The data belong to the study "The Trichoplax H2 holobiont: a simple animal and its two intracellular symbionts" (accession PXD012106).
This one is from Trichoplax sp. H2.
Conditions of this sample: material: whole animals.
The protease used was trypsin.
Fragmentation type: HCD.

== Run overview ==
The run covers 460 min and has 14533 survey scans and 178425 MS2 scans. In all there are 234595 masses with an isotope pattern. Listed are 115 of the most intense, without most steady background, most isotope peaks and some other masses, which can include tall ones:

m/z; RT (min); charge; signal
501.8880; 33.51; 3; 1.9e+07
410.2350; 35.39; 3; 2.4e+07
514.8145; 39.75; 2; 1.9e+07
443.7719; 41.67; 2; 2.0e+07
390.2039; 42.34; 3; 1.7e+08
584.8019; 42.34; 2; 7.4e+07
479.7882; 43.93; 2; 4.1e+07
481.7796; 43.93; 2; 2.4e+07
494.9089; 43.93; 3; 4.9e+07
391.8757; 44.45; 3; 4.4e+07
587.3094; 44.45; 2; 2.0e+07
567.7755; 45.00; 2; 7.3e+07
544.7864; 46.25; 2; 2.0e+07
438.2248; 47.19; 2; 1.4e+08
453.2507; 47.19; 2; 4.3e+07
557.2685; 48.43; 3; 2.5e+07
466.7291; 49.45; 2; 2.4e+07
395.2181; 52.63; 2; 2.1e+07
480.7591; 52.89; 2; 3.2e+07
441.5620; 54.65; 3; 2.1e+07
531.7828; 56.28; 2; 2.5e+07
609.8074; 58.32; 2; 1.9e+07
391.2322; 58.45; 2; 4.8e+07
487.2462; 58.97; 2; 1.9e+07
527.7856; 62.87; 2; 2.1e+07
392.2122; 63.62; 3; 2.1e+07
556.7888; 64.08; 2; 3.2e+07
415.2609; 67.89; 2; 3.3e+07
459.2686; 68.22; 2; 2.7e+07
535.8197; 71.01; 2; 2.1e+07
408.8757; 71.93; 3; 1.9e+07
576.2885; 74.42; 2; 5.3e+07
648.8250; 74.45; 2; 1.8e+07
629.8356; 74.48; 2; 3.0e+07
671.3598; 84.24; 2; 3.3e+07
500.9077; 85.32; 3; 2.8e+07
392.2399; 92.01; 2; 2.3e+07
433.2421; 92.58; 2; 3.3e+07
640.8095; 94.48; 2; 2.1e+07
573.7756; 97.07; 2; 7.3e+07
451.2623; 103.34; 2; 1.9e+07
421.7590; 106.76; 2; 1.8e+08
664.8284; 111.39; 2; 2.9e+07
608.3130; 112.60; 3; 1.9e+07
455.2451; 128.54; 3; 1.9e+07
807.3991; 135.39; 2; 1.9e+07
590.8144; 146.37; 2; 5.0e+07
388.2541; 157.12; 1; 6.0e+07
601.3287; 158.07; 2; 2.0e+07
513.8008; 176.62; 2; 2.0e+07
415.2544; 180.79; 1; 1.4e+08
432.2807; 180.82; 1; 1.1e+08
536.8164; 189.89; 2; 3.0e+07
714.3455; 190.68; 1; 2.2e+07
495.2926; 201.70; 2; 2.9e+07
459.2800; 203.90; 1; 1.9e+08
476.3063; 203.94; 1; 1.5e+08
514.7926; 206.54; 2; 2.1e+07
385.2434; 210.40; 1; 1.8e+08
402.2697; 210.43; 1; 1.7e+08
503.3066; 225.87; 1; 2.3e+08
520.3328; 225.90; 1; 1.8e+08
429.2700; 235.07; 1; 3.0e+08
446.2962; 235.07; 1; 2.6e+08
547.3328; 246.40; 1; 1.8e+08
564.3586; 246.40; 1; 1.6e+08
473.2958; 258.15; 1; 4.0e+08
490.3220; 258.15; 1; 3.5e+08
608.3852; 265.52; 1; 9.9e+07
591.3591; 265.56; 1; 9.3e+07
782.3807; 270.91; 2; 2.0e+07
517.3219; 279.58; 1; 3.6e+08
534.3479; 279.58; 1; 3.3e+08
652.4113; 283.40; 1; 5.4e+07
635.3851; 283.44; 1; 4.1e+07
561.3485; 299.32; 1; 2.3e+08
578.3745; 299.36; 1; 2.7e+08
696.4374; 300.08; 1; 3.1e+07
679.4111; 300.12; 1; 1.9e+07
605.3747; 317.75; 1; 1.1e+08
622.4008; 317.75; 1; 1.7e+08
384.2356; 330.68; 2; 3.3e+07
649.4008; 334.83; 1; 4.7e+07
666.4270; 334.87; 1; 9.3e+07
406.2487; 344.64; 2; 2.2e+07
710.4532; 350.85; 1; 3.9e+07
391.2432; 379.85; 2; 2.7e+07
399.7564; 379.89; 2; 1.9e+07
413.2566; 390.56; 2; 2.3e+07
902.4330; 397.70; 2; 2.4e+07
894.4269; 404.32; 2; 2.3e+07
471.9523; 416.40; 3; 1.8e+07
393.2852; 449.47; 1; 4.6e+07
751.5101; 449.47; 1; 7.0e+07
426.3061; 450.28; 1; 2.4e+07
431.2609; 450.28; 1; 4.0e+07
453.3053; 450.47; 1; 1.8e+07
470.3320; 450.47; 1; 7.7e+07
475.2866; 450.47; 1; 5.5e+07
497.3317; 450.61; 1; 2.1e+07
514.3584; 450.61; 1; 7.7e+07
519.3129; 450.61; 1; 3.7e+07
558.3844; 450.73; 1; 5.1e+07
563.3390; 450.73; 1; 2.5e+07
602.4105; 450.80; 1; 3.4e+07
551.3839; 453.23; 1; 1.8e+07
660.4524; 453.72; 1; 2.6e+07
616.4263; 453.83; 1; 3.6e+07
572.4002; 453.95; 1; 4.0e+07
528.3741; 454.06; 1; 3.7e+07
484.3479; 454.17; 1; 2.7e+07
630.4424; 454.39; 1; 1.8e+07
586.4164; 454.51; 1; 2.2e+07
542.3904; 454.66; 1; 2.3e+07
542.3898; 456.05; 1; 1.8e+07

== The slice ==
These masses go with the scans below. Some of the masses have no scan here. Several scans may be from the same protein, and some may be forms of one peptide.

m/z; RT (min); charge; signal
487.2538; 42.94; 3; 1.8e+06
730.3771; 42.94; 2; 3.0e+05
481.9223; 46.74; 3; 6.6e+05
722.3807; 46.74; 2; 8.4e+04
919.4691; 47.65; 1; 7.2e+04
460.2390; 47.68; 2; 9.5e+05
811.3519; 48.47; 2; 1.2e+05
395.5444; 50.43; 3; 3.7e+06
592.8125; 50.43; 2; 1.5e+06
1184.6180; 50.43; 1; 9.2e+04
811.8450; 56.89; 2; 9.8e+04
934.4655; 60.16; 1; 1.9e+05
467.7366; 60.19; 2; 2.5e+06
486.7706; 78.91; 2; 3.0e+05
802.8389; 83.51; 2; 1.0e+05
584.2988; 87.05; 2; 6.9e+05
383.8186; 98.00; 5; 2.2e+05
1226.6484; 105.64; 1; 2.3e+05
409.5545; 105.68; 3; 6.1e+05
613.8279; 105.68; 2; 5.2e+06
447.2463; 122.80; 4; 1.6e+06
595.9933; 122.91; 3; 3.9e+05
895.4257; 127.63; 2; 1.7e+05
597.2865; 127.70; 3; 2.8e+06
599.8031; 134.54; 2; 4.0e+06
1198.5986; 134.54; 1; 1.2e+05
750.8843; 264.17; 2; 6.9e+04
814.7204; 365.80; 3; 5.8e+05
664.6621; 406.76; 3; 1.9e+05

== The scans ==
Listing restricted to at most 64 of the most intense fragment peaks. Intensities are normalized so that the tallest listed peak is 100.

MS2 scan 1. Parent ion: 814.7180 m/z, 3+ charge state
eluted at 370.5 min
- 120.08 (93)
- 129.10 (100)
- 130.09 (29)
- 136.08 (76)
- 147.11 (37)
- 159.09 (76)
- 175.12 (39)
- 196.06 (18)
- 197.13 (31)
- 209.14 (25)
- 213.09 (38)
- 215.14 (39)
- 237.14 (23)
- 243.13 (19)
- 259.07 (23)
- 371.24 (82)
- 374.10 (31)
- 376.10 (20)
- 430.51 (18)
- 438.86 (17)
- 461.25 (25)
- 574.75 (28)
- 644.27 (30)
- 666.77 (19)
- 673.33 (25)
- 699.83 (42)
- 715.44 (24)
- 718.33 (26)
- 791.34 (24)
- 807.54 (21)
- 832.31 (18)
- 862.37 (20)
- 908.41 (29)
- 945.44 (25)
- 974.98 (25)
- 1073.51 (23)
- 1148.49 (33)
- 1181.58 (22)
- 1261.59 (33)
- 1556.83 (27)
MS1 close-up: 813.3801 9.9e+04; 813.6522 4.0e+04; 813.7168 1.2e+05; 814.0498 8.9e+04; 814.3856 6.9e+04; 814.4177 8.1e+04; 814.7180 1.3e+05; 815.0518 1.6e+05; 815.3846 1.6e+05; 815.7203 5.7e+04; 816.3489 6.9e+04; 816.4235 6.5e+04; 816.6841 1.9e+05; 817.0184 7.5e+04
Ion assignments:
147.11  y1 +K
461.25  y3 +QW
673.33  y5 +PD
945.44  y8 +GQS
644.27  b5
791.34  b6 +F
862.37  b7 +A
1148.49  b10 +TNA
574.75  b10++
1261.59  b11 +I
699.83  b12++ +H
129.10  y1-H2O
130.09  y1-NH3
213.09  b2-H2O
209.14  internal-HV-CO
237.14  internal-HV
120.08  F immonium
159.09  W immonium
Top candidate: (ac)-STFEHFATNAIHVGQSPDQWK, almost certain
Source protein: cystathionine gamma-lyase (TRIADDRAFT_36312, B3S3W7, Trichoplax adhaerens)

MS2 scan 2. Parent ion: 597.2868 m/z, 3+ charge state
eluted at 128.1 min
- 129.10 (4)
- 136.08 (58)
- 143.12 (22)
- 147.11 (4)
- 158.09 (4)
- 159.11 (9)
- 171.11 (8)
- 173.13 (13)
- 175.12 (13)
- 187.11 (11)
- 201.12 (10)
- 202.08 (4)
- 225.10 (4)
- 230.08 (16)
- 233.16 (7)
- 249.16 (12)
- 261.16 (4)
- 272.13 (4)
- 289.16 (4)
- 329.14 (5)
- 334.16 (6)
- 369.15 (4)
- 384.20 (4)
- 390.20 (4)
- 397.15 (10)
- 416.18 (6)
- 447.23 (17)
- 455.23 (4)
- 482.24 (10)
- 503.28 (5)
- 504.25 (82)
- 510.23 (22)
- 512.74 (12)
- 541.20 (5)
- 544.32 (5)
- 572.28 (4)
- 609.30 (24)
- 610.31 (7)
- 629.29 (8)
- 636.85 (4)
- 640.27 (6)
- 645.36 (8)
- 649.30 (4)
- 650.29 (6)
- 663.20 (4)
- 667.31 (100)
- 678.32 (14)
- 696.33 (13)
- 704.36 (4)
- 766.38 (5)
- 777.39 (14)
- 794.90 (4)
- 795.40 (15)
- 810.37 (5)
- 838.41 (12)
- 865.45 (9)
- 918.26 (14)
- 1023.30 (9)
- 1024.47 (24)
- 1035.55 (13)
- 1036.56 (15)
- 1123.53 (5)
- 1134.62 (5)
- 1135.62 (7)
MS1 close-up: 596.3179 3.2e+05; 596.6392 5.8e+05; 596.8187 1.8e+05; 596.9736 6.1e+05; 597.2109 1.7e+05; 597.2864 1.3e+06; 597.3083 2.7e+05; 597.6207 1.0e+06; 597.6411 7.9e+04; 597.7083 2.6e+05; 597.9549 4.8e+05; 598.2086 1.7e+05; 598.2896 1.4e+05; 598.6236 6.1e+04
Ion assignments:
175.12  y1 +R
289.16  y2 +N
447.23  y4 +GT
504.25  y5 +G
667.31  y6 +Y
334.16  y6++
766.38  y7 +V
397.15  b4
510.23  b5 +I
609.30  b6 +V
696.33  b7 +S
795.40  b8 +V
455.23  b9++ +N
1024.47  b10 +D
512.74  b10++
1123.53  b11 +V
158.09  y1-NH3
272.13  y2-NH3
649.30  y6-H2O
650.29  y6-NH3
678.32  b7-H2O
777.39  b8-H2O
369.15  a4
482.24  a5
159.11  internal-VS-CO
187.11  internal-VS
202.08  internal-ND-CO
230.08  internal-ND
329.14  internal-VND
416.18  internal-SVND
136.08  Y immonium
Top candidate: SGDHIVSVNDVYGGTNR, almost certain
Source protein: cystathionine gamma-lyase (TRIADDRAFT_36312, B3S3W7, Trichoplax adhaerens)
Likely interfering peptide: ISNDSHVGLGYTQQLR, 3+, precursor 596.64. Ions: b2 201.12, y4 544.32, y5 645.36, b8 810.37, y7 865.45, y9 1035.55, y10 1134.62

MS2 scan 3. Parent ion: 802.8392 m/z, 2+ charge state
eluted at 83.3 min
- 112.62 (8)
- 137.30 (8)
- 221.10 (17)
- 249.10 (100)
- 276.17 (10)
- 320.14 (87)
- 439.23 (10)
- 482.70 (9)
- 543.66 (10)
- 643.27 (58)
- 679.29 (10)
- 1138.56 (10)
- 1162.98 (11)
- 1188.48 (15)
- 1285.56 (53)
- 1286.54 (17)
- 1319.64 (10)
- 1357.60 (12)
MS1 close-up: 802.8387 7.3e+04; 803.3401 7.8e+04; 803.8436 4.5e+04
Ion assignments:
276.17  y2 +TR
439.23  y3 +Y
1188.48  y10
1285.56  y11 +P
643.27  y11++
249.10  b2 +(pyro)-QH
320.14  b3 +A
221.10  a2
Top candidate: (pyro)-QHAPGDNNGYEYTR, highly likely
Source protein: cystathionine gamma-lyase (TRIADDRAFT_36312, B3S3W7, Trichoplax adhaerens)

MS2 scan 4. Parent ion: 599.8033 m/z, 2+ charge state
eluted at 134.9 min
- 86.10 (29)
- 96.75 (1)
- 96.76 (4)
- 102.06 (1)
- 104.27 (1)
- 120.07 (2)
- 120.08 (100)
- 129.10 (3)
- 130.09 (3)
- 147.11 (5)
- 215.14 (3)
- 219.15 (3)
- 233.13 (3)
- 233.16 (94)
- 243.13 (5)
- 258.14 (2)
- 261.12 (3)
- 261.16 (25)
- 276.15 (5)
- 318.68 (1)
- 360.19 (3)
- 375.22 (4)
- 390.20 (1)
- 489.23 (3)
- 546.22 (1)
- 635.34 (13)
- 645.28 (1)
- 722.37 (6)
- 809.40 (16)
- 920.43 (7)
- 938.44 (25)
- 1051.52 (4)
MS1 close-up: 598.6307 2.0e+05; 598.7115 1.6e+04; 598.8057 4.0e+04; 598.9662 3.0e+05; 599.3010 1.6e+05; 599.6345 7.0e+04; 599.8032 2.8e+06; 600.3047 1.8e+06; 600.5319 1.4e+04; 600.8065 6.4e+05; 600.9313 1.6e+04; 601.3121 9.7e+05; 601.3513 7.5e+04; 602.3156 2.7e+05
Ion assignments:
147.11  y1 +K
276.15  y2 +E
375.22  y3 +V
635.34  y5 +PY
722.37  y6 +S
809.40  y7 +S
938.44  y8 +E
261.16  b2 +FL
390.20  b3 +E
129.10  y1-H2O
130.09  y1-NH3
258.14  y2-H2O
920.43  y8-H2O
233.16  a2
215.14  internal-LE-CO
233.13  internal-PY-CO
243.13  internal-LE
261.12  internal-PY
360.19  internal-PYV
489.23  internal-PYVE
86.10  L/I immonium
102.06  E immonium
120.08  F immonium
Top candidate: FLESSPYVEK, almost certain
Source protein: cystathionine gamma-lyase (TRIADDRAFT_36312, B3S3W7, Trichoplax adhaerens)

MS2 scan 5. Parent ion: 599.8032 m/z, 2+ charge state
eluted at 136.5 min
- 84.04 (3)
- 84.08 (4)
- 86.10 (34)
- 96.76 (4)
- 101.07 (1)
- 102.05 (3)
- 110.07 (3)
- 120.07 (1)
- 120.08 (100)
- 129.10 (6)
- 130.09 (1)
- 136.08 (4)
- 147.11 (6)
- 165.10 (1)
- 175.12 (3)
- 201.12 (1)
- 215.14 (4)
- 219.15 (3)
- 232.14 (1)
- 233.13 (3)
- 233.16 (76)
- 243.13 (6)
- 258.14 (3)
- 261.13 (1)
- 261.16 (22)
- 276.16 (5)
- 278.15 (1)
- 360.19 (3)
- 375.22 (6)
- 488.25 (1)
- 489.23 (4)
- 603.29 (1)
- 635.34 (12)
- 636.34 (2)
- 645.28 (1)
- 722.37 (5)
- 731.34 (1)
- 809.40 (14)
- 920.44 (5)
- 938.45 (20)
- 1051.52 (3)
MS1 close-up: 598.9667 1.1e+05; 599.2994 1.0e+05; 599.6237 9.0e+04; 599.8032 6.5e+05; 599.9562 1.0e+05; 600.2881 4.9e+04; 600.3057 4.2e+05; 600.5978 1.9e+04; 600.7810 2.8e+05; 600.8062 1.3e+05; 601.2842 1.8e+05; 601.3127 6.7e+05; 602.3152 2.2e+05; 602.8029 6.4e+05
The same precursor as scan 4, but 2 min later. Shared peaks include that scan's b2, y1, y2, y3, y5, y6, y7 and y8.
Ion assignments:
147.11  y1 +K
276.16  y2 +E
375.22  y3 +V
635.34  y5 +PY
722.37  y6 +S
809.40  y7 +S
938.45  y8 +E
1051.52  y9 +L
261.16  b2 +FL
129.10  y1-H2O
130.09  y1-NH3
258.14  y2-H2O
920.44  y8-H2O
233.16  a2
215.14  internal-LE-CO
243.13  internal-LE
360.19  internal-PYV
489.23  internal-PYVE
84.04  E-H2O immonium
84.08  K-NH3 immonium
86.10  L/I immonium
102.05  E immonium
120.08  F immonium
136.08  Y immonium
Top candidate: FLESSPYVEK, almost certain
Source protein: cystathionine gamma-lyase (TRIADDRAFT_36312, B3S3W7, Trichoplax adhaerens)

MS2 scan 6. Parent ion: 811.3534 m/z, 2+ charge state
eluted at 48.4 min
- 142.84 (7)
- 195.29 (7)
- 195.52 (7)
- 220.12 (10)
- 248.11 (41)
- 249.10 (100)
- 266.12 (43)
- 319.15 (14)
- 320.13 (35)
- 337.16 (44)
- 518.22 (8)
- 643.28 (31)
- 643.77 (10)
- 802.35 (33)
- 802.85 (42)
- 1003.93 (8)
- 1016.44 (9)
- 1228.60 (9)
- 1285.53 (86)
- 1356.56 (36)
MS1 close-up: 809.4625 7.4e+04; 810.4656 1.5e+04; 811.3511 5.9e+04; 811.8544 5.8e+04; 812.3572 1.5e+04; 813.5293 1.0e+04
Relative to scan 3, this peptide measures about 17.03 Da heavier. The peaks in common include that scan's y11 and y11++. Shifted by that mass: that scan's b2 to 266.12, b3 to 337.16.
Ion assignments:
1016.44  y8
1285.53  y11 +PGD
643.28  y11++
1356.56  y12 +A
266.12  b2 +QH
337.16  b3 +A
248.11  b2-H2O
249.10  b2-NH3
319.15  b3-H2O
320.13  b3-NH3
802.35  precursor-H2O++
802.85  precursor-NH3++
Top candidate: QHAPGDNNGYEYTR, about even
Source protein: cystathionine gamma-lyase (TRIADDRAFT_36312, B3S3W7, Trichoplax adhaerens), if the peptide is right

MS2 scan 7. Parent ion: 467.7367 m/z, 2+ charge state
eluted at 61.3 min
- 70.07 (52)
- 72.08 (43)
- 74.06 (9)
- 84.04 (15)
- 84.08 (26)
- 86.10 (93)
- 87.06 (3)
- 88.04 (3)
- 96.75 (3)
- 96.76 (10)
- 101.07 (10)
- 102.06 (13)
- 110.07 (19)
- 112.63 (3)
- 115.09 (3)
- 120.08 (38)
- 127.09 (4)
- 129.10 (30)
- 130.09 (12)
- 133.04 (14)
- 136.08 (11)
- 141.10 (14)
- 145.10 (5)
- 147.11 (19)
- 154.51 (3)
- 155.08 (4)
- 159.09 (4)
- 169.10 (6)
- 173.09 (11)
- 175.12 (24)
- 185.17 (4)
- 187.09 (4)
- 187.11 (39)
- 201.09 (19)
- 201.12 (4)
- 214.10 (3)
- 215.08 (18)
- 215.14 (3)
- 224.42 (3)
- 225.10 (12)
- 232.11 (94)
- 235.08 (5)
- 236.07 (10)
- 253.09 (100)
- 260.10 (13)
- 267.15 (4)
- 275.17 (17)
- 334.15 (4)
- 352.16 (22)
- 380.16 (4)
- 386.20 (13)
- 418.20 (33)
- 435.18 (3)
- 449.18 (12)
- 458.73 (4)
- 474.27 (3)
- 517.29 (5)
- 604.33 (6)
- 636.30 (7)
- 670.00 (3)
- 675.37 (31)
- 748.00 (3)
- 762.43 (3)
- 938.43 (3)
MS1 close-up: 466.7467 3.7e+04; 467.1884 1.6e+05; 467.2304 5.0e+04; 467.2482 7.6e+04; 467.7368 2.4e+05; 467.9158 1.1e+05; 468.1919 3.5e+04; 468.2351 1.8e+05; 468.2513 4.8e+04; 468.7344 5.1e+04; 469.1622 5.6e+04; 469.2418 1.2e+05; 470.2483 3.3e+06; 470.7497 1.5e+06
Ion assignments:
147.11  y1 +K
275.17  y3 +GA
517.29  y5 +LE
604.33  y6 +S
675.37  y7 +A
260.10  b2 +C(cam)V
129.10  y1-H2O
130.09  y1-NH3
201.12  y2-NH3
386.20  y4-H2O
133.04  a1
232.11  a2
458.73  precursor-H2O++
72.08  V immonium
84.04  E-H2O immonium
84.08  K-NH3 immonium
86.10  L/I immonium
102.06  E immonium
Top candidate: C(cam)VASLEGAK, almost certain
Source protein: cystathionine gamma-lyase (TRIADDRAFT_36312, B3S3W7, Trichoplax adhaerens)

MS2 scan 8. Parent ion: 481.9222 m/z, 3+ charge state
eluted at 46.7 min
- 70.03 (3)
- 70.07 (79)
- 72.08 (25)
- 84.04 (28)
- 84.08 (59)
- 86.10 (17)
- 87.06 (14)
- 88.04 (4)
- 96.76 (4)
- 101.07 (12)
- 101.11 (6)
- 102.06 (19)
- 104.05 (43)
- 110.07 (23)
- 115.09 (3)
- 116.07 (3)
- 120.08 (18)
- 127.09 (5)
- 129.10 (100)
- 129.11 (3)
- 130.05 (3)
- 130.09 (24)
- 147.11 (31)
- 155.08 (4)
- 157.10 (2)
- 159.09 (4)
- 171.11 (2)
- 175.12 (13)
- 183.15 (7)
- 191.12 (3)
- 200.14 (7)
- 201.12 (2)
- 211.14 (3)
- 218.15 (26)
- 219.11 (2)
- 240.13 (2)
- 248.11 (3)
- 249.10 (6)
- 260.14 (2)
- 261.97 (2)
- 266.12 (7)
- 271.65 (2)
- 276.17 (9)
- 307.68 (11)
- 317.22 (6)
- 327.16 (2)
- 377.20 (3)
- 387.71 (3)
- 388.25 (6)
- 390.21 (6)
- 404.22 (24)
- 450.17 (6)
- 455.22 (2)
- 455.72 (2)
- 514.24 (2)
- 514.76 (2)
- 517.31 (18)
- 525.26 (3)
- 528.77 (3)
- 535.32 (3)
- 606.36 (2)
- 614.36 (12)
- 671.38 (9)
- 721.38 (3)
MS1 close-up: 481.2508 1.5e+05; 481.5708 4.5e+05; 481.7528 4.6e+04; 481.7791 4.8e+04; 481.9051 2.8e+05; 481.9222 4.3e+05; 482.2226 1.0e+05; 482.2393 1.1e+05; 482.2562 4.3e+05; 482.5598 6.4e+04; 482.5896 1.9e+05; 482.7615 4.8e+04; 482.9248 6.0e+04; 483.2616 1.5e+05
Ion assignments:
147.11  y1 +K
218.15  y2 +A
317.22  y3 +V
388.25  y4 +A
535.32  y5 +F
606.36  y6 +A
260.14  b2 +MK
525.26  b4 +QH
327.16  b5++ +Q
455.22  b8++ +ANA
129.10  y1-H2O
130.09  y1-NH3
200.14  y2-H2O
201.12  y2-NH3
387.71  y8-NH3++
72.08  V immonium
84.04  Q-NH3 immonium
84.08  K-NH3 immonium
87.06  N immonium
101.07  Q immonium
101.11  K immonium
104.05  M immonium
110.07  H immonium
120.08  F immonium
455.72  b8++ M+1
Top candidate: MKQHQANAFAVAK, almost certain
Source protein: cystathionine gamma-lyase (TRIADDRAFT_36312, B3S3W7, Trichoplax adhaerens)
Likely interfering peptide: NNREEEGPLQTR, 3+, precursor 481.57. Ions: y1 175.12, y2 276.17, y3 404.22, b4 514.24, y4 517.31, y5 614.36, y6 671.38

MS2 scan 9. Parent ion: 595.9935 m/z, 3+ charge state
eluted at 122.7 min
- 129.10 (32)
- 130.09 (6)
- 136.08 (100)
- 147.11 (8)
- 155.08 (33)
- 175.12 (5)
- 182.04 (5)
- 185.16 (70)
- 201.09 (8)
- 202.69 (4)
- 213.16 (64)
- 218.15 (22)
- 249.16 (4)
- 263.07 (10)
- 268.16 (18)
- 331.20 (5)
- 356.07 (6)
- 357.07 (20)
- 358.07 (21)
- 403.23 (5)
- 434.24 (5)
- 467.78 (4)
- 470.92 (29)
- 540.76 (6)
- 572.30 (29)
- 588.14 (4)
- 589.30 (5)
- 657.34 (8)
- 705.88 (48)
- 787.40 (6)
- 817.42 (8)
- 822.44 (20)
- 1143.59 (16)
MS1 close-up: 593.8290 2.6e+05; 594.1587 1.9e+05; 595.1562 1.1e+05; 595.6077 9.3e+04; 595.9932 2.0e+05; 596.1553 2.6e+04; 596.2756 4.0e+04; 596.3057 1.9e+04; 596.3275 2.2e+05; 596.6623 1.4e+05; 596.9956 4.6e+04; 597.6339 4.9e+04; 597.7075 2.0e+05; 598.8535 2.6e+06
Ion assignments:
147.11  y1 +K
218.15  y2 +A
822.44  y7
1143.59  y10 +PSH
572.30  y10++
657.34  y12++ +GL
705.88  y13++ +P
470.92  y13+++
787.40  y14++ +Y
213.16  b2 +VL
129.10  y1-H2O
130.09  y1-NH3
185.16  a2
155.08  internal-PG
268.16  internal-PGL
136.08  Y immonium
Top candidate: VLYPGLPSHPQHEIAK, highly likely
Source protein: cystathionine gamma-lyase (TRIADDRAFT_36312, B3S3W7, Trichoplax adhaerens)

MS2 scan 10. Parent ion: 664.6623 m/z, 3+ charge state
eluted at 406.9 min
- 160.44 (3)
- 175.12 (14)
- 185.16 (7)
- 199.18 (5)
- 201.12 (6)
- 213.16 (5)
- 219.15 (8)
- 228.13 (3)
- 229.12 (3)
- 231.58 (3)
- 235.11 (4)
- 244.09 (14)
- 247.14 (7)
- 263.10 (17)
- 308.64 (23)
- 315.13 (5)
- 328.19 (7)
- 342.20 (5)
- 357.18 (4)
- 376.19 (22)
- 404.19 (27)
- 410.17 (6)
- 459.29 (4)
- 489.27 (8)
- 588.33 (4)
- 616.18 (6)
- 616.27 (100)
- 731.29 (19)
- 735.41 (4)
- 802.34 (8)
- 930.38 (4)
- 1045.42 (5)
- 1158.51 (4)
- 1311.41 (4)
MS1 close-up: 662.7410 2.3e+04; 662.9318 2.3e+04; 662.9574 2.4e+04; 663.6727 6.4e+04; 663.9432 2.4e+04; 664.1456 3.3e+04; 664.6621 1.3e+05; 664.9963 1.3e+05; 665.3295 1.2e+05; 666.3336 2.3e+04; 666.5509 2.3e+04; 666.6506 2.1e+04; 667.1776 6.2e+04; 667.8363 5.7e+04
Ion assignments:
175.12  y1 +R
404.19  y3 +ND
616.27  y5 +PD
308.64  y5++
731.29  y6 +D
802.34  y7 +A
930.38  y8 +Q
1045.42  y9 +D
1158.51  y10 +L
263.10  b2 +FD
376.19  b3 +L
489.27  b4 +I
735.41  b6 +FV
235.11  a2
185.16  internal-VL-CO
201.12  internal-DL-CO
213.16  internal-VL
219.15  internal-FV-CO
229.12  internal-DL
244.09  internal-DQ
247.14  internal-FV
315.13  internal-DQA
328.19  internal-VLD
342.20  internal-DLI
357.18  internal-LDQ
Top candidate: FDLIFVVLDQADPDNDR, almost certain
Source protein: DNA replication licensing factor MCM3 (TRIADDRAFT_50536, B3S1I2, Trichoplax adhaerens)

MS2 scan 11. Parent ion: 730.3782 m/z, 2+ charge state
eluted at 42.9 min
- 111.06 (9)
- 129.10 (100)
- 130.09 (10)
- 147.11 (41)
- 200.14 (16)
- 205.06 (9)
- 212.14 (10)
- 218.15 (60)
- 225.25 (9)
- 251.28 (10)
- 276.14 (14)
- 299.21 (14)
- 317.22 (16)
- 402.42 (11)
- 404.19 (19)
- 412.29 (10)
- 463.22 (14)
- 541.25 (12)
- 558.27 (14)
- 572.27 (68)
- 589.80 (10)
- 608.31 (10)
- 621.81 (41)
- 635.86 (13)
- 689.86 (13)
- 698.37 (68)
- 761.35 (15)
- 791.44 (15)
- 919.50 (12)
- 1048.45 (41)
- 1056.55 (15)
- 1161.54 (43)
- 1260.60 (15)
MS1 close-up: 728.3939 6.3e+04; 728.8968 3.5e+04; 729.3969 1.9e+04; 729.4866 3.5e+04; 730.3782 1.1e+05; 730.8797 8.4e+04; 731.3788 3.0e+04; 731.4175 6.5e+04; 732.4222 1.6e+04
Relative to scan 8, the neutral mass is about 16.00 Da heavier. Recurring here: scan 8's y1, y2 and y3. Moved by the same mass, divided by the ion's charge: scan 8's b2 to 276.14, b4 to 541.25, b8++ to 463.22.
Ion assignments:
147.11  y1 +K
218.15  y2 +A
317.22  y3 +V
791.44  y8
919.50  y9 +Q
1056.55  y10 +H
276.14  b2 +M(ox)K
404.19  b3 +Q
541.25  b4 +H
463.22  b8++
572.27  b10++ +FA
621.81  b11++ +V
129.10  y1-H2O
130.09  y1-NH3
200.14  y2-H2O
299.21  y3-H2O
212.14  b2-CH4SO
698.37  precursor-CH4SO++
Top candidate: M(ox)KQHQANAFAVAK, almost certain
Source protein: cystathionine gamma-lyase (TRIADDRAFT_36312, B3S3W7, Trichoplax adhaerens)

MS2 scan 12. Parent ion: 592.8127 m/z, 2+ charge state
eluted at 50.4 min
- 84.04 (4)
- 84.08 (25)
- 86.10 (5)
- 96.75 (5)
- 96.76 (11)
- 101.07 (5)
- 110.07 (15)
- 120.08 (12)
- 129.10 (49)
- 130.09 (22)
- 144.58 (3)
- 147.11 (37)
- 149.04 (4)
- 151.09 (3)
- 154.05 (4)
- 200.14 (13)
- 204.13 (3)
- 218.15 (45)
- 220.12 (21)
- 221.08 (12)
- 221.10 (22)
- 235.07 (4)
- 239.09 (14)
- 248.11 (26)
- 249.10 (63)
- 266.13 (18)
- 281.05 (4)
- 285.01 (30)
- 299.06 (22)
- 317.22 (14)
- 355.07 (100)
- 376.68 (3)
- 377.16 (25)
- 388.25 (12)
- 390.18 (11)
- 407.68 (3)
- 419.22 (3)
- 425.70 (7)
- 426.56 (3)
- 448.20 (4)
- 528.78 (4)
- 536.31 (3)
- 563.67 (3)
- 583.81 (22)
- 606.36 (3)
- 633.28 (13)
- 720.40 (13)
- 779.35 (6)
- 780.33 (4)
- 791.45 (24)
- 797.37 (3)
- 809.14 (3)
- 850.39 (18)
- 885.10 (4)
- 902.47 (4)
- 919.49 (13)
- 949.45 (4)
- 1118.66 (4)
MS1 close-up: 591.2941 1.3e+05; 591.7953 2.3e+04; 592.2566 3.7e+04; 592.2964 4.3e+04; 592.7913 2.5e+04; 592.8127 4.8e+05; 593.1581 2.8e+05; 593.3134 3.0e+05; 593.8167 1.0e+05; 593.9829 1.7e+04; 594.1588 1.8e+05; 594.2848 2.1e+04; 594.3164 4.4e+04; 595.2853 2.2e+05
Against scan 8, this peptide measures about 259.13 Da lighter. Shared peaks include scan 8's y1, y2, y3, y4 and y6. Shifted by that mass: scan 8's b4 to 266.13 (b2 here).
Ion assignments:
147.11  y1 +K
218.15  y2 +A
317.22  y3 +V
388.25  y4 +A
606.36  y6 +AF
720.40  y7 +N
791.45  y8 +A
919.49  y9 +Q
528.78  y10++ +H
266.13  b2 +QH
797.37  b7
129.10  y1-H2O
130.09  y1-NH3
200.14  y2-H2O
902.47  y9-NH3
248.11  b2-H2O
249.10  b2-NH3
377.16  b3-NH3
448.20  b4-NH3
633.28  b6-NH3
779.35  b7-H2O
780.33  b7-NH3
390.18  b7-H2O++
850.39  b8-H2O
425.70  b8-H2O++
949.45  b9-H2O
101.07  a1
583.81  precursor-H2O++
84.04  Q-NH3 immonium
84.08  K-NH3 immonium
110.07  H immonium
120.08  F immonium
Top candidate: QHQANAFAVAK, almost certain
Source protein: cystathionine gamma-lyase (TRIADDRAFT_36312, B3S3W7, Trichoplax adhaerens)

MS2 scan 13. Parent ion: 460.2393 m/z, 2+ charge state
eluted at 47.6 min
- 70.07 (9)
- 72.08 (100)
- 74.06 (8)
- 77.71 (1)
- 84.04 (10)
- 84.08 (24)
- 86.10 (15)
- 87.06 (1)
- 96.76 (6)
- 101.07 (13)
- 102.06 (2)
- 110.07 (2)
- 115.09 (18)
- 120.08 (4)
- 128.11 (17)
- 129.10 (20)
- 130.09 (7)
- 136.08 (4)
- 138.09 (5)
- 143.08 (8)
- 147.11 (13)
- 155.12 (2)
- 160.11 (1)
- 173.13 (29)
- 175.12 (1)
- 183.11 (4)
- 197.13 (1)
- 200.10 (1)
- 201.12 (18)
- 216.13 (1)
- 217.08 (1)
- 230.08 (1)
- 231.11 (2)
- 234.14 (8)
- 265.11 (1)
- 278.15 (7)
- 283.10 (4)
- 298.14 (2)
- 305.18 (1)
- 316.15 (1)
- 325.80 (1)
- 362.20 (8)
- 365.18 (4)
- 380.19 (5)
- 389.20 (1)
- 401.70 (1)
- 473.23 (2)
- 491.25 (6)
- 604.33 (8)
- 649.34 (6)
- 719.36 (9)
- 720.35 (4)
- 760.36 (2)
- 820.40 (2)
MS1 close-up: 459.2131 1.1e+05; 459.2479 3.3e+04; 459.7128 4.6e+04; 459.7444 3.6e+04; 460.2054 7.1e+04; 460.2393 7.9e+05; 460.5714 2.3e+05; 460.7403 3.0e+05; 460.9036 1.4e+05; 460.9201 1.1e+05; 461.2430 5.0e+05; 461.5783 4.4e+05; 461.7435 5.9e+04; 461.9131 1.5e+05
Ion assignments:
147.11  y1 +K
234.14  y2 +S
305.18  y3 +A
362.20  y4 +G
491.25  y5 +E
604.33  y6 +L
719.36  y7 +D
820.40  y8 +T
201.12  b2 +VT
316.15  b3 +D
129.10  y1-H2O
130.09  y1-NH3
216.13  y2-H2O
473.23  y5-H2O
401.70  y8-H2O++
183.11  b2-H2O
298.14  b3-H2O
173.13  a2
217.08  internal-TD
72.08  V immonium
74.06  T immonium
84.04  E-H2O immonium
84.08  K-NH3 immonium
86.10  L/I immonium
102.06  E immonium
Top candidate: VTDLEGASK, almost certain
Source protein: cystathionine gamma-lyase (TRIADDRAFT_36312, B3S3W7, Trichoplax adhaerens)

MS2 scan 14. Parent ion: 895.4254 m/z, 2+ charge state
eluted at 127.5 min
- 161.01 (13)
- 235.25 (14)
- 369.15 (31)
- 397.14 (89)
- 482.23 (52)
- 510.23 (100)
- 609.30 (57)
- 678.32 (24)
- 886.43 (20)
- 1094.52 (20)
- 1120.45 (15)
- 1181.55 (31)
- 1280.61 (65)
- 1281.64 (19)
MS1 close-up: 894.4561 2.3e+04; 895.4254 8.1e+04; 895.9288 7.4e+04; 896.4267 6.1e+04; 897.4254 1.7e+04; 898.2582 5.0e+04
Same neutral mass as scan 2, at another charge. The peaks in common include that scan's b4, b5 and b6.
Ion assignments:
1094.52  y10
1181.55  y11 +S
1280.61  y12 +V
397.14  b4
510.23  b5 +I
609.30  b6 +V
678.32  b7-H2O
369.15  a4
482.23  a5
886.43  precursor-H2O++
Top candidate: SGDHIVSVNDVYGGTNR, highly likely
Source protein: cystathionine gamma-lyase (TRIADDRAFT_36312, B3S3W7, Trichoplax adhaerens)

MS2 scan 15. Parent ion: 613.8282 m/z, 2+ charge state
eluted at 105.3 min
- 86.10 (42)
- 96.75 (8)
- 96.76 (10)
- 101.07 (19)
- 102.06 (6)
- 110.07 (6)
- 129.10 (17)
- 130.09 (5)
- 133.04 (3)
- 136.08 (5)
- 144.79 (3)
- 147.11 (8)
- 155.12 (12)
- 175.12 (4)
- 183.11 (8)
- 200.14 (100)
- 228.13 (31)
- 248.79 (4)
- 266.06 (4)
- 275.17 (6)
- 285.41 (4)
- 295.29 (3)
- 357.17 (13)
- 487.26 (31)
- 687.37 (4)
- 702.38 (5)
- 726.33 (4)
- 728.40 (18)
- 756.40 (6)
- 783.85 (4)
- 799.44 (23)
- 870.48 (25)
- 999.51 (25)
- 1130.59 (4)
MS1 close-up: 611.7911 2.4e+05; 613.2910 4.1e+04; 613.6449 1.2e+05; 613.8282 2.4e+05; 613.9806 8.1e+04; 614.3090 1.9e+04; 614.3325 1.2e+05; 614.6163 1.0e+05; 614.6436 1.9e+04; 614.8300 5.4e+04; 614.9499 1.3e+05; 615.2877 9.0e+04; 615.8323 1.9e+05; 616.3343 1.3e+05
Ion assignments:
175.12  y1 +R
487.26  y4 +PNT
728.40  y6 +IQ
799.44  y7 +A
870.48  y8 +A
999.51  y9 +E
228.13  b2 +NI
357.17  b3 +E
200.14  a2
86.10  L/I immonium
101.07  Q immonium
102.06  E immonium
Top candidate: NIEAAIQPNTR, almost certain
Source protein: cystathionine gamma-lyase (TRIADDRAFT_36312, B3S3W7, Trichoplax adhaerens)

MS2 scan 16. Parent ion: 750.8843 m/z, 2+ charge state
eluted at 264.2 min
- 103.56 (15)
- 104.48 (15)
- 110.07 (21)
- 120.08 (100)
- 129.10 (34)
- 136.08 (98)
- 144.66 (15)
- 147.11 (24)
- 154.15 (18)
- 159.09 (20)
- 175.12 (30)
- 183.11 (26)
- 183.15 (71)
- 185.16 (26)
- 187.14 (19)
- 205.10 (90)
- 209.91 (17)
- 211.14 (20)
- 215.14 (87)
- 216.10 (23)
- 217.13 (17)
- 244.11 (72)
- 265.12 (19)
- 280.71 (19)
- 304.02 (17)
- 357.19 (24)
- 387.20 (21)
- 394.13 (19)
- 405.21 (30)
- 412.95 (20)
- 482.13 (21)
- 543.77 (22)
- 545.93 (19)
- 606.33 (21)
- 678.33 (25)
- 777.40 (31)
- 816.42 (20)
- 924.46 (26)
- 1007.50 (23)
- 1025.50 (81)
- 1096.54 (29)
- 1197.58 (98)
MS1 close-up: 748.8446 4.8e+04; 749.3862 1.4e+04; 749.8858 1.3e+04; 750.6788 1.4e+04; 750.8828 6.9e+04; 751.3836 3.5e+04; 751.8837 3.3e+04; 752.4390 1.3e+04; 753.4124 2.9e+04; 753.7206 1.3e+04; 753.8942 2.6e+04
Ion assignments:
147.11  y1 +K
678.33  y6
777.40  y7 +V
924.46  y8 +F
1025.50  y9 +T
1096.54  y10 +A
1197.58  y11 +T
205.10  b2 +FG
405.21  b4 +VT
129.10  y1-H2O
1007.50  y9-H2O
387.20  b4-H2O
120.08  F immonium
Top candidate: FGVTATFVDTSDLK, almost certain
Source protein: cystathionine gamma-lyase (TRIADDRAFT_36312, B3S3W7, Trichoplax adhaerens)

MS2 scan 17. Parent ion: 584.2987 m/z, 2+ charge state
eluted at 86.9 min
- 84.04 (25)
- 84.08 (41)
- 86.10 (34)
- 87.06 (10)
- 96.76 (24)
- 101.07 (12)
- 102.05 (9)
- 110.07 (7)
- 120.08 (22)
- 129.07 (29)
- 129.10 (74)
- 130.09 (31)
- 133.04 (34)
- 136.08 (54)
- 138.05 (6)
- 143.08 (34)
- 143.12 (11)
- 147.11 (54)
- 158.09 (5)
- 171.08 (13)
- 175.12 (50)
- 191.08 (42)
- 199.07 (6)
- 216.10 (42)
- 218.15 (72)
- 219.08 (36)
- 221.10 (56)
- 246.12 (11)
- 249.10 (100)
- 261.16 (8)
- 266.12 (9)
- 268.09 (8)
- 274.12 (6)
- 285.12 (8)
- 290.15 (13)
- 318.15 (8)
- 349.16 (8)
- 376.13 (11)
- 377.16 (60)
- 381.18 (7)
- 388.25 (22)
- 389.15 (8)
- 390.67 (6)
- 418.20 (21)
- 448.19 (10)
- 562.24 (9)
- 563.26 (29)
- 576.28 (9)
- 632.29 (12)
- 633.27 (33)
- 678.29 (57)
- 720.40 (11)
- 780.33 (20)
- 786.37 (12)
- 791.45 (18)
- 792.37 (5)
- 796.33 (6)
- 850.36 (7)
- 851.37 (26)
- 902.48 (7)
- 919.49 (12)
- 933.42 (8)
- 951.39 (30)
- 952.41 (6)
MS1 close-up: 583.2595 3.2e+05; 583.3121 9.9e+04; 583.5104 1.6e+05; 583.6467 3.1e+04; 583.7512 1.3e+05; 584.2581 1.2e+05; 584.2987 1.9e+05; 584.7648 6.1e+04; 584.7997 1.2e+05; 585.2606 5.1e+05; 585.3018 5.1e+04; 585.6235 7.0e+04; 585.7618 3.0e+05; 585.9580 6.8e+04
Compared with scan 12, this peptide measures about 17.03 Da lighter. Shared peaks include that scan's y1, y2, y4, y7, y8 and y9. Moved by the same mass: that scan's b2 to 249.10.
Ion assignments:
147.11  y1 +K
218.15  y2 +A
388.25  y4 +AV
720.40  y7 +NAF
791.45  y8 +A
919.49  y9 +Q
249.10  b2 +(pyro)-QH
377.16  b3 +Q
448.19  b4 +A
562.24  b5 +N
633.27  b6 +A
390.67  b7++ +F
851.37  b8 +A
129.10  y1-H2O
130.09  y1-NH3
902.48  y9-NH3
933.42  b9-NH3
84.04  a1
221.10  a2
349.16  a3
266.12  internal-HQ
84.08  K-NH3 immonium
87.06  N immonium
101.07  Q immonium
110.07  H immonium
120.08  F immonium
Top candidate: (pyro)-QHQANAFAVAK, almost certain
Source protein: cystathionine gamma-lyase (TRIADDRAFT_36312, B3S3W7, Trichoplax adhaerens)
Likely interfering peptide: TNC(cam)IDC(cam)LDR, 2+, precursor 583.75. Ions: y1 175.12, b2 216.10, y2 290.15, b3 376.13, y4 563.26, y5 678.29, y7 951.39

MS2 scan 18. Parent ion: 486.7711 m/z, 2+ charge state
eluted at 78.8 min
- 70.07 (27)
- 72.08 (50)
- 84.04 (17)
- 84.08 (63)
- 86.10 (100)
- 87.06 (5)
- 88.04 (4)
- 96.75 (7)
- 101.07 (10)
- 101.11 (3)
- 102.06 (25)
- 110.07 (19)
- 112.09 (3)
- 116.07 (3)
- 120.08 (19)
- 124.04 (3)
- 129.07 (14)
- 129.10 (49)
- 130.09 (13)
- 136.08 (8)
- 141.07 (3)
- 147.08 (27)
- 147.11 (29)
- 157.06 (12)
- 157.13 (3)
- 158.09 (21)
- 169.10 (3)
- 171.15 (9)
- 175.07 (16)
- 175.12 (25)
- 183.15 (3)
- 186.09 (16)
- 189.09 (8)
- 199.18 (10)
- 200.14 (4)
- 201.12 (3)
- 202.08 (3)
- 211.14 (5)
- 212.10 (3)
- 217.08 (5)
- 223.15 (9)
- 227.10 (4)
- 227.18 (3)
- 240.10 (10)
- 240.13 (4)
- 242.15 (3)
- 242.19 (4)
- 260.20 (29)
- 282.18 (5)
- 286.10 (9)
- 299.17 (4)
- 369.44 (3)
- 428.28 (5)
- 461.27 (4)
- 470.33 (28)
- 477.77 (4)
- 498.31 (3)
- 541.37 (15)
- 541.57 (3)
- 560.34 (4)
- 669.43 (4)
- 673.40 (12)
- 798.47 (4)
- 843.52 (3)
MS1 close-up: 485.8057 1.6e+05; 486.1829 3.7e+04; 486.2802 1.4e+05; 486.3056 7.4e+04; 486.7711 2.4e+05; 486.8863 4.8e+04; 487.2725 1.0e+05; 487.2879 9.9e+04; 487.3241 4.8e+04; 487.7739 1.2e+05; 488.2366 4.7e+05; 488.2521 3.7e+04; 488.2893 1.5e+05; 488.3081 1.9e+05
Ion assignments:
147.11  y1 +K
260.20  y2 +L
470.33  y4 +PL
541.37  y5 +A
669.43  y6 +Q
798.47  y7 +E
175.07  b2 +SS
129.10  y1-H2O
130.09  y1-NH3
242.19  y2-H2O
157.06  b2-H2O
286.10  b3-H2O
147.08  a2
477.77  precursor-H2O++
282.18  internal-APL
70.07  P immonium
84.04  E-H2O immonium
84.08  K-NH3 immonium
86.10  L/I immonium
101.07  Q immonium
101.11  K immonium
102.06  E immonium
Top candidate: SSEQAPLLK, almost certain
Source protein: Uncharacterized protein (TRIADDRAFT_20426, B3RNS4, Trichoplax adhaerens)

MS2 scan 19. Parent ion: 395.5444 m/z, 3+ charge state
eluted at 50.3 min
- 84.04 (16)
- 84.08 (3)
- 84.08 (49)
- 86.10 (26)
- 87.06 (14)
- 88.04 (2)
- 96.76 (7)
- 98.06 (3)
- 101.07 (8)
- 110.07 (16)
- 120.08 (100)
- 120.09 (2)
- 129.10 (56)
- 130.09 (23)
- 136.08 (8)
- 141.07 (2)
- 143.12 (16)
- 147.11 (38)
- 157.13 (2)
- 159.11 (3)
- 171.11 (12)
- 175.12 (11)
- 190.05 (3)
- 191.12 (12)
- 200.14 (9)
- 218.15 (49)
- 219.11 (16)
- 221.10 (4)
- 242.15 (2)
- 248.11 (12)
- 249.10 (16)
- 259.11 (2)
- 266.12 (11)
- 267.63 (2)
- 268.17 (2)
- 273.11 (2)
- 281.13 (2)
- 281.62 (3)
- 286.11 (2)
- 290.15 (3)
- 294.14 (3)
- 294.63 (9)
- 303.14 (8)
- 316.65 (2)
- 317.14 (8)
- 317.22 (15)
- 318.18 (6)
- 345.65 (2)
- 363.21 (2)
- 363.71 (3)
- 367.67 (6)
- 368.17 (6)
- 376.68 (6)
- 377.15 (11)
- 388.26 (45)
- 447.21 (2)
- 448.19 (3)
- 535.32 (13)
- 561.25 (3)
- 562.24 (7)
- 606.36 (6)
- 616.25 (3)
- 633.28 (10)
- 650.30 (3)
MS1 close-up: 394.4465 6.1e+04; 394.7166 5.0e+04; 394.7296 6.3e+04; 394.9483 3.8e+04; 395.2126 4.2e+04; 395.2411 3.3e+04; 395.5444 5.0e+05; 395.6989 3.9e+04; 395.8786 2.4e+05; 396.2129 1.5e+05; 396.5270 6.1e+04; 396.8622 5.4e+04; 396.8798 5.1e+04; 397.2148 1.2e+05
Same neutral mass as scan 12, in a different charge state and at about the same time. The peaks in common include scan 12's b2, y1, y2, y3, y4 and y6.
Ion assignments:
147.11  y1 +K
218.15  y2 +A
317.22  y3 +V
159.11  y3++
388.26  y4 +A
535.32  y5 +F
268.17  y5++
606.36  y6 +A
266.12  b2 +QH
650.30  b6
129.10  y1-H2O
130.09  y1-NH3
200.14  y2-H2O
248.11  b2-H2O
249.10  b2-NH3
377.15  b3-NH3
447.21  b4-H2O
448.19  b4-NH3
561.25  b5-H2O
562.24  b5-NH3
281.13  b5-H2O++
281.62  b5-NH3++
633.28  b6-NH3
316.65  b6-H2O++
317.14  b6-NH3++
101.07  a1
143.12  internal-AV-CO
171.11  internal-AV
191.12  internal-AF-CO
219.11  internal-AF
242.15  internal-AVA
290.15  internal-AFA
318.18  internal-FAV
84.04  Q-NH3 immonium
84.08  K-NH3 immonium
87.06  N immonium
110.07  H immonium
120.08  F immonium
Top candidate: QHQANAFAVAK, almost certain
Source protein: cystathionine gamma-lyase (TRIADDRAFT_36312, B3S3W7, Trichoplax adhaerens)

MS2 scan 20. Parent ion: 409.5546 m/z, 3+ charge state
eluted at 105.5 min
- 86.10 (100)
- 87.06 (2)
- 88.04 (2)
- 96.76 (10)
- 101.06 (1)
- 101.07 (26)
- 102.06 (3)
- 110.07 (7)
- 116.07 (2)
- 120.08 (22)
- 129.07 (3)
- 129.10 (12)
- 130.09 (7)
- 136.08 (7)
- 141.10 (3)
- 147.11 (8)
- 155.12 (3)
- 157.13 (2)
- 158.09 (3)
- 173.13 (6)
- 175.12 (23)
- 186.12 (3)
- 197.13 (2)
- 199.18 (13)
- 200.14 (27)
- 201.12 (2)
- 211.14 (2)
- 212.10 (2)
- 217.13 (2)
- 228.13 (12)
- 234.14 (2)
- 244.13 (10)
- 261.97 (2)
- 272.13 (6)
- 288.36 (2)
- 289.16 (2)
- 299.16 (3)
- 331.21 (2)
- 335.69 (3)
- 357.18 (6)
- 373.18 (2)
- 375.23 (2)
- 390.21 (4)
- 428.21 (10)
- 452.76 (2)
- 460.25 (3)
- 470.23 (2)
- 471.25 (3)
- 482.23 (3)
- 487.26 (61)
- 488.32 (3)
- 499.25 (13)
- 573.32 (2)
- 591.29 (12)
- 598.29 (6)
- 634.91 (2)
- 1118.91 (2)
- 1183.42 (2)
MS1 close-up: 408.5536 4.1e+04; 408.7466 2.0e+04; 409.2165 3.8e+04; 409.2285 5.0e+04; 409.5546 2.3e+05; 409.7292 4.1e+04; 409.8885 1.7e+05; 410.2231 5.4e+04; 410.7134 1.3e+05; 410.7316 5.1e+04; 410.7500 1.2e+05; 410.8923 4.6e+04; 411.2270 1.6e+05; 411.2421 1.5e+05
The same neutral mass as scan 15, in a different charge state and at about the same time. Recurring here: scan 15's b2, b3, y1 and y4.
Ion assignments:
175.12  y1 +R
390.21  y3 +NT
487.26  y4 +P
244.13  y4++
228.13  b2 +NI
357.18  b3 +E
428.21  b4 +A
499.25  b5 +A
158.09  y1-NH3
373.18  y3-NH3
470.23  y4-NH3
598.29  y5-NH3
299.16  y5-H2O++
482.23  b5-NH3
87.06  a1
200.14  a2
212.10  internal-PN
272.13  internal-EAA
86.10  L/I immonium
101.07  Q immonium
102.06  E immonium
Top candidate: NIEAAIQPNTR, almost certain
Source protein: cystathionine gamma-lyase (TRIADDRAFT_36312, B3S3W7, Trichoplax adhaerens)

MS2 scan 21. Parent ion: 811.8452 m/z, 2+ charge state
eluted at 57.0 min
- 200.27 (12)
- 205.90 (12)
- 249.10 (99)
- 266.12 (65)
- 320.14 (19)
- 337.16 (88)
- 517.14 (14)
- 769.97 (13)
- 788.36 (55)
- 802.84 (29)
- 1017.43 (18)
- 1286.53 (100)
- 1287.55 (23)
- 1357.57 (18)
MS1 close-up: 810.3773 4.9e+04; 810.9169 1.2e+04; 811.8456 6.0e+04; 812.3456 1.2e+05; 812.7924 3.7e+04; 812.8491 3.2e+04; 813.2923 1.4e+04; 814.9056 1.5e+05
Ion assignments:
788.36  y6
1017.43  y8 +NN(deam)
1286.53  y11 +PGD
1357.57  y12 +A
266.12  b2 +QH
337.16  b3 +A
249.10  b2-NH3
320.14  b3-NH3
802.84  precursor-H2O++
Top candidate: QHAPGDNN(deam)GYEYTR, highly likely
Source protein: cystathionine gamma-lyase (TRIADDRAFT_36312, B3S3W7, Trichoplax adhaerens)

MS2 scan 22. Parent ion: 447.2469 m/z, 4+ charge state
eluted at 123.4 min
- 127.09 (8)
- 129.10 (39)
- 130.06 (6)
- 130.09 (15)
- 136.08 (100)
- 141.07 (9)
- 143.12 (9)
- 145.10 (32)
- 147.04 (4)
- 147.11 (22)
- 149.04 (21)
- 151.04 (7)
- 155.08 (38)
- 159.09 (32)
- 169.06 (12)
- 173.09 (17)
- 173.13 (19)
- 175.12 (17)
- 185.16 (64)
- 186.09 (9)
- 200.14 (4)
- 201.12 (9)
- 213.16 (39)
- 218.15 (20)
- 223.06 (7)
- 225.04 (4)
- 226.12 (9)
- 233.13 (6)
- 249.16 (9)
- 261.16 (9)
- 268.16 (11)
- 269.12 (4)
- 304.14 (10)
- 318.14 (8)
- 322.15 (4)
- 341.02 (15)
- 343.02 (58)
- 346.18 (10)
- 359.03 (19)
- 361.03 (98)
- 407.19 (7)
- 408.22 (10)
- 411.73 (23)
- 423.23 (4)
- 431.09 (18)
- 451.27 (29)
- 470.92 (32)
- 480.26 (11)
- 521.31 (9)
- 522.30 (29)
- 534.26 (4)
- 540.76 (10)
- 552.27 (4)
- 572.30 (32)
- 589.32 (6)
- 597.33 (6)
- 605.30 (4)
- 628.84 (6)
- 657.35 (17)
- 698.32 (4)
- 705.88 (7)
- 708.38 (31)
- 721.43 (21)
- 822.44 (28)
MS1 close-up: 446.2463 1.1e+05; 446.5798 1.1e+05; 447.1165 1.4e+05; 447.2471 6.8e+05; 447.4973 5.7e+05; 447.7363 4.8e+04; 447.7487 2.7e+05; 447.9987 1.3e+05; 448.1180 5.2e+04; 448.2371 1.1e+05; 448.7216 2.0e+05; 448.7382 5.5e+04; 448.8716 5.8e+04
Same neutral mass as scan 9, in a different charge state. Recurring here: scan 9's b2, y1, y2, y7, y10++, y12++, y13++ and y13+++.
Ion assignments:
147.11  y1 +K
218.15  y2 +A
822.44  y7
411.73  y7++
480.26  y8++ +H
572.30  y10++ +PS
628.84  y11++ +L
657.35  y12++ +G
705.88  y13++ +P
470.92  y13+++
213.16  b2 +VL
129.10  y1-H2O
130.09  y1-NH3
200.14  y2-H2O
201.12  y2-NH3
185.16  a2
268.16  internal-PGL
304.14  internal-PSH-H2O
318.14  internal-YPG
322.15  internal-PSH
605.30  internal-PQHEI
136.08  Y immonium
Top candidate: VLYPGLPSHPQHEIAK, almost certain
Source protein: cystathionine gamma-lyase (TRIADDRAFT_36312, B3S3W7, Trichoplax adhaerens)

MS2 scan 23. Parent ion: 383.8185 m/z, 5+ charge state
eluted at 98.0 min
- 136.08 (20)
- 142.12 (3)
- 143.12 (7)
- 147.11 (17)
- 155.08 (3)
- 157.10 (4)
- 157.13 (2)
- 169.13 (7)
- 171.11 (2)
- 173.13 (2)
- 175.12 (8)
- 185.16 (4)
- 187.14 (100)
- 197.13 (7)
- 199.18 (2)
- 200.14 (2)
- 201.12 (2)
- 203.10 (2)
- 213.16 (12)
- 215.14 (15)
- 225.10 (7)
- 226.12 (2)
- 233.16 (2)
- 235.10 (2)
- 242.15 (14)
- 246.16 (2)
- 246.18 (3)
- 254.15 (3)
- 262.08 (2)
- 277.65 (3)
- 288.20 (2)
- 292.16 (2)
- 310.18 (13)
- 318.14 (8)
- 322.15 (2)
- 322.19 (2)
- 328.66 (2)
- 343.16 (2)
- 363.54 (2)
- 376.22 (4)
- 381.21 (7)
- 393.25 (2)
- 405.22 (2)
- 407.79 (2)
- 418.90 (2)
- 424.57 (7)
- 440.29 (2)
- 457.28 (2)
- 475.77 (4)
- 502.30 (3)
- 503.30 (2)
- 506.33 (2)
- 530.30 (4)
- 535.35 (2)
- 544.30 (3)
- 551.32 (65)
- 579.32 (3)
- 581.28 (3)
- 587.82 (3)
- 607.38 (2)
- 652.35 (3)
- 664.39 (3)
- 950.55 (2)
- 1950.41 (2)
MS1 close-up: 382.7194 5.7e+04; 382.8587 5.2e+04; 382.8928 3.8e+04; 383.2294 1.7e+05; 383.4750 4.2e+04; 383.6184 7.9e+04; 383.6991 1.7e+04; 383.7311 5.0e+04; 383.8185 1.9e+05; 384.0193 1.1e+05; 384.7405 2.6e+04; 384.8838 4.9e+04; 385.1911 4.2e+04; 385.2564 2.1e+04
Ion assignments:
147.11  y1 +K
950.55  y8
475.77  y8++
544.30  y9++ +H
587.82  y10++ +S
424.57  y11+++ +P
213.16  b2 +VL
376.22  b3 +Y
530.30  b5 +PG
185.16  a2
502.30  a5
136.08  Y immonium
Top candidate: VLYPGLPSHPQHEIAKK with an M+1 precursor, almost certain
Source protein: cystathionine gamma-lyase (TRIADDRAFT_36312, B3S3W7, Trichoplax adhaerens)

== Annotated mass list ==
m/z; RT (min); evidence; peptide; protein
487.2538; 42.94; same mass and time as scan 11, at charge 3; M(ox)KQHQANAFAVAK; cystathionine gamma-lyase (B3S3W7)
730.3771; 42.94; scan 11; M(ox)KQHQANAFAVAK; cystathionine gamma-lyase (B3S3W7)
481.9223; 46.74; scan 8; MKQHQANAFAVAK; cystathionine gamma-lyase (B3S3W7)
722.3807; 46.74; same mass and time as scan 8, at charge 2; MKQHQANAFAVAK; cystathionine gamma-lyase (B3S3W7)
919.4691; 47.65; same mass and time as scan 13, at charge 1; VTDLEGASK; cystathionine gamma-lyase (B3S3W7)
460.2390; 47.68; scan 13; VTDLEGASK; cystathionine gamma-lyase (B3S3W7)
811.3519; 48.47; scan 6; QHAPGDNNGYEYTR (uncertain); cystathionine gamma-lyase (B3S3W7), if the peptide is right
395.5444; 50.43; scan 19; QHQANAFAVAK; cystathionine gamma-lyase (B3S3W7)
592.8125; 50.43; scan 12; QHQANAFAVAK; cystathionine gamma-lyase (B3S3W7)
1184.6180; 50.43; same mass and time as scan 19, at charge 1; QHQANAFAVAK; cystathionine gamma-lyase (B3S3W7)
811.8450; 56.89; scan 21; QHAPGDNN(deam)GYEYTR; cystathionine gamma-lyase (B3S3W7)
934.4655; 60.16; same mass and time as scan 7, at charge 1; C(cam)VASLEGAK; cystathionine gamma-lyase (B3S3W7)
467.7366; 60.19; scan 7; C(cam)VASLEGAK; cystathionine gamma-lyase (B3S3W7)
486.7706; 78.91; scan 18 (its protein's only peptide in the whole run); SSEQAPLLK; Uncharacterized protein (B3RNS4) (rests on one peptide)
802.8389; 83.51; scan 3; (pyro)-QHAPGDNNGYEYTR; cystathionine gamma-lyase (B3S3W7)
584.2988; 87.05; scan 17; (pyro)-QHQANAFAVAK; cystathionine gamma-lyase (B3S3W7)
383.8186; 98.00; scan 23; VLYPGLPSHPQHEIAKK with an M+1 precursor; cystathionine gamma-lyase (B3S3W7)
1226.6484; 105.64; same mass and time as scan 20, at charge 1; NIEAAIQPNTR; cystathionine gamma-lyase (B3S3W7)
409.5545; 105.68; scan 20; NIEAAIQPNTR; cystathionine gamma-lyase (B3S3W7)
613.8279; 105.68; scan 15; NIEAAIQPNTR; cystathionine gamma-lyase (B3S3W7)
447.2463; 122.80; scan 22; VLYPGLPSHPQHEIAK; cystathionine gamma-lyase (B3S3W7)
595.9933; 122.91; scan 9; VLYPGLPSHPQHEIAK; cystathionine gamma-lyase (B3S3W7)
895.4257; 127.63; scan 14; SGDHIVSVNDVYGGTNR; cystathionine gamma-lyase (B3S3W7)
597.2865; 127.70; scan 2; SGDHIVSVNDVYGGTNR; cystathionine gamma-lyase (B3S3W7)
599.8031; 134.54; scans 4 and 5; FLESSPYVEK; cystathionine gamma-lyase (B3S3W7)
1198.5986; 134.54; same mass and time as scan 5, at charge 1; FLESSPYVEK; cystathionine gamma-lyase (B3S3W7)
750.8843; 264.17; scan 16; FGVTATFVDTSDLK; cystathionine gamma-lyase (B3S3W7)
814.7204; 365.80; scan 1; (ac)-STFEHFATNAIHVGQSPDQWK; cystathionine gamma-lyase (B3S3W7)
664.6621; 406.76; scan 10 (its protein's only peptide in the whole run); FDLIFVVLDQADPDNDR; DNA replication licensing factor MCM3 (B3S1I2) (rests on one peptide)

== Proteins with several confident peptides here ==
- Scans 1, 2, 3, 4, 5, 7, 8, 9, 11, 12, 13, 14, 15, 16, 17, 19, 20, 21, 22 and 23: 12 peptides of cystathionine gamma-lyase (TRIADDRAFT_36312, B3S3W7, Trichoplax adhaerens). These scans cover residues 2-22, 38-51, 63-71, 92-108, 117-141, 155-163 and 255-294 of its 390 residues. Scan 6 may belong here too.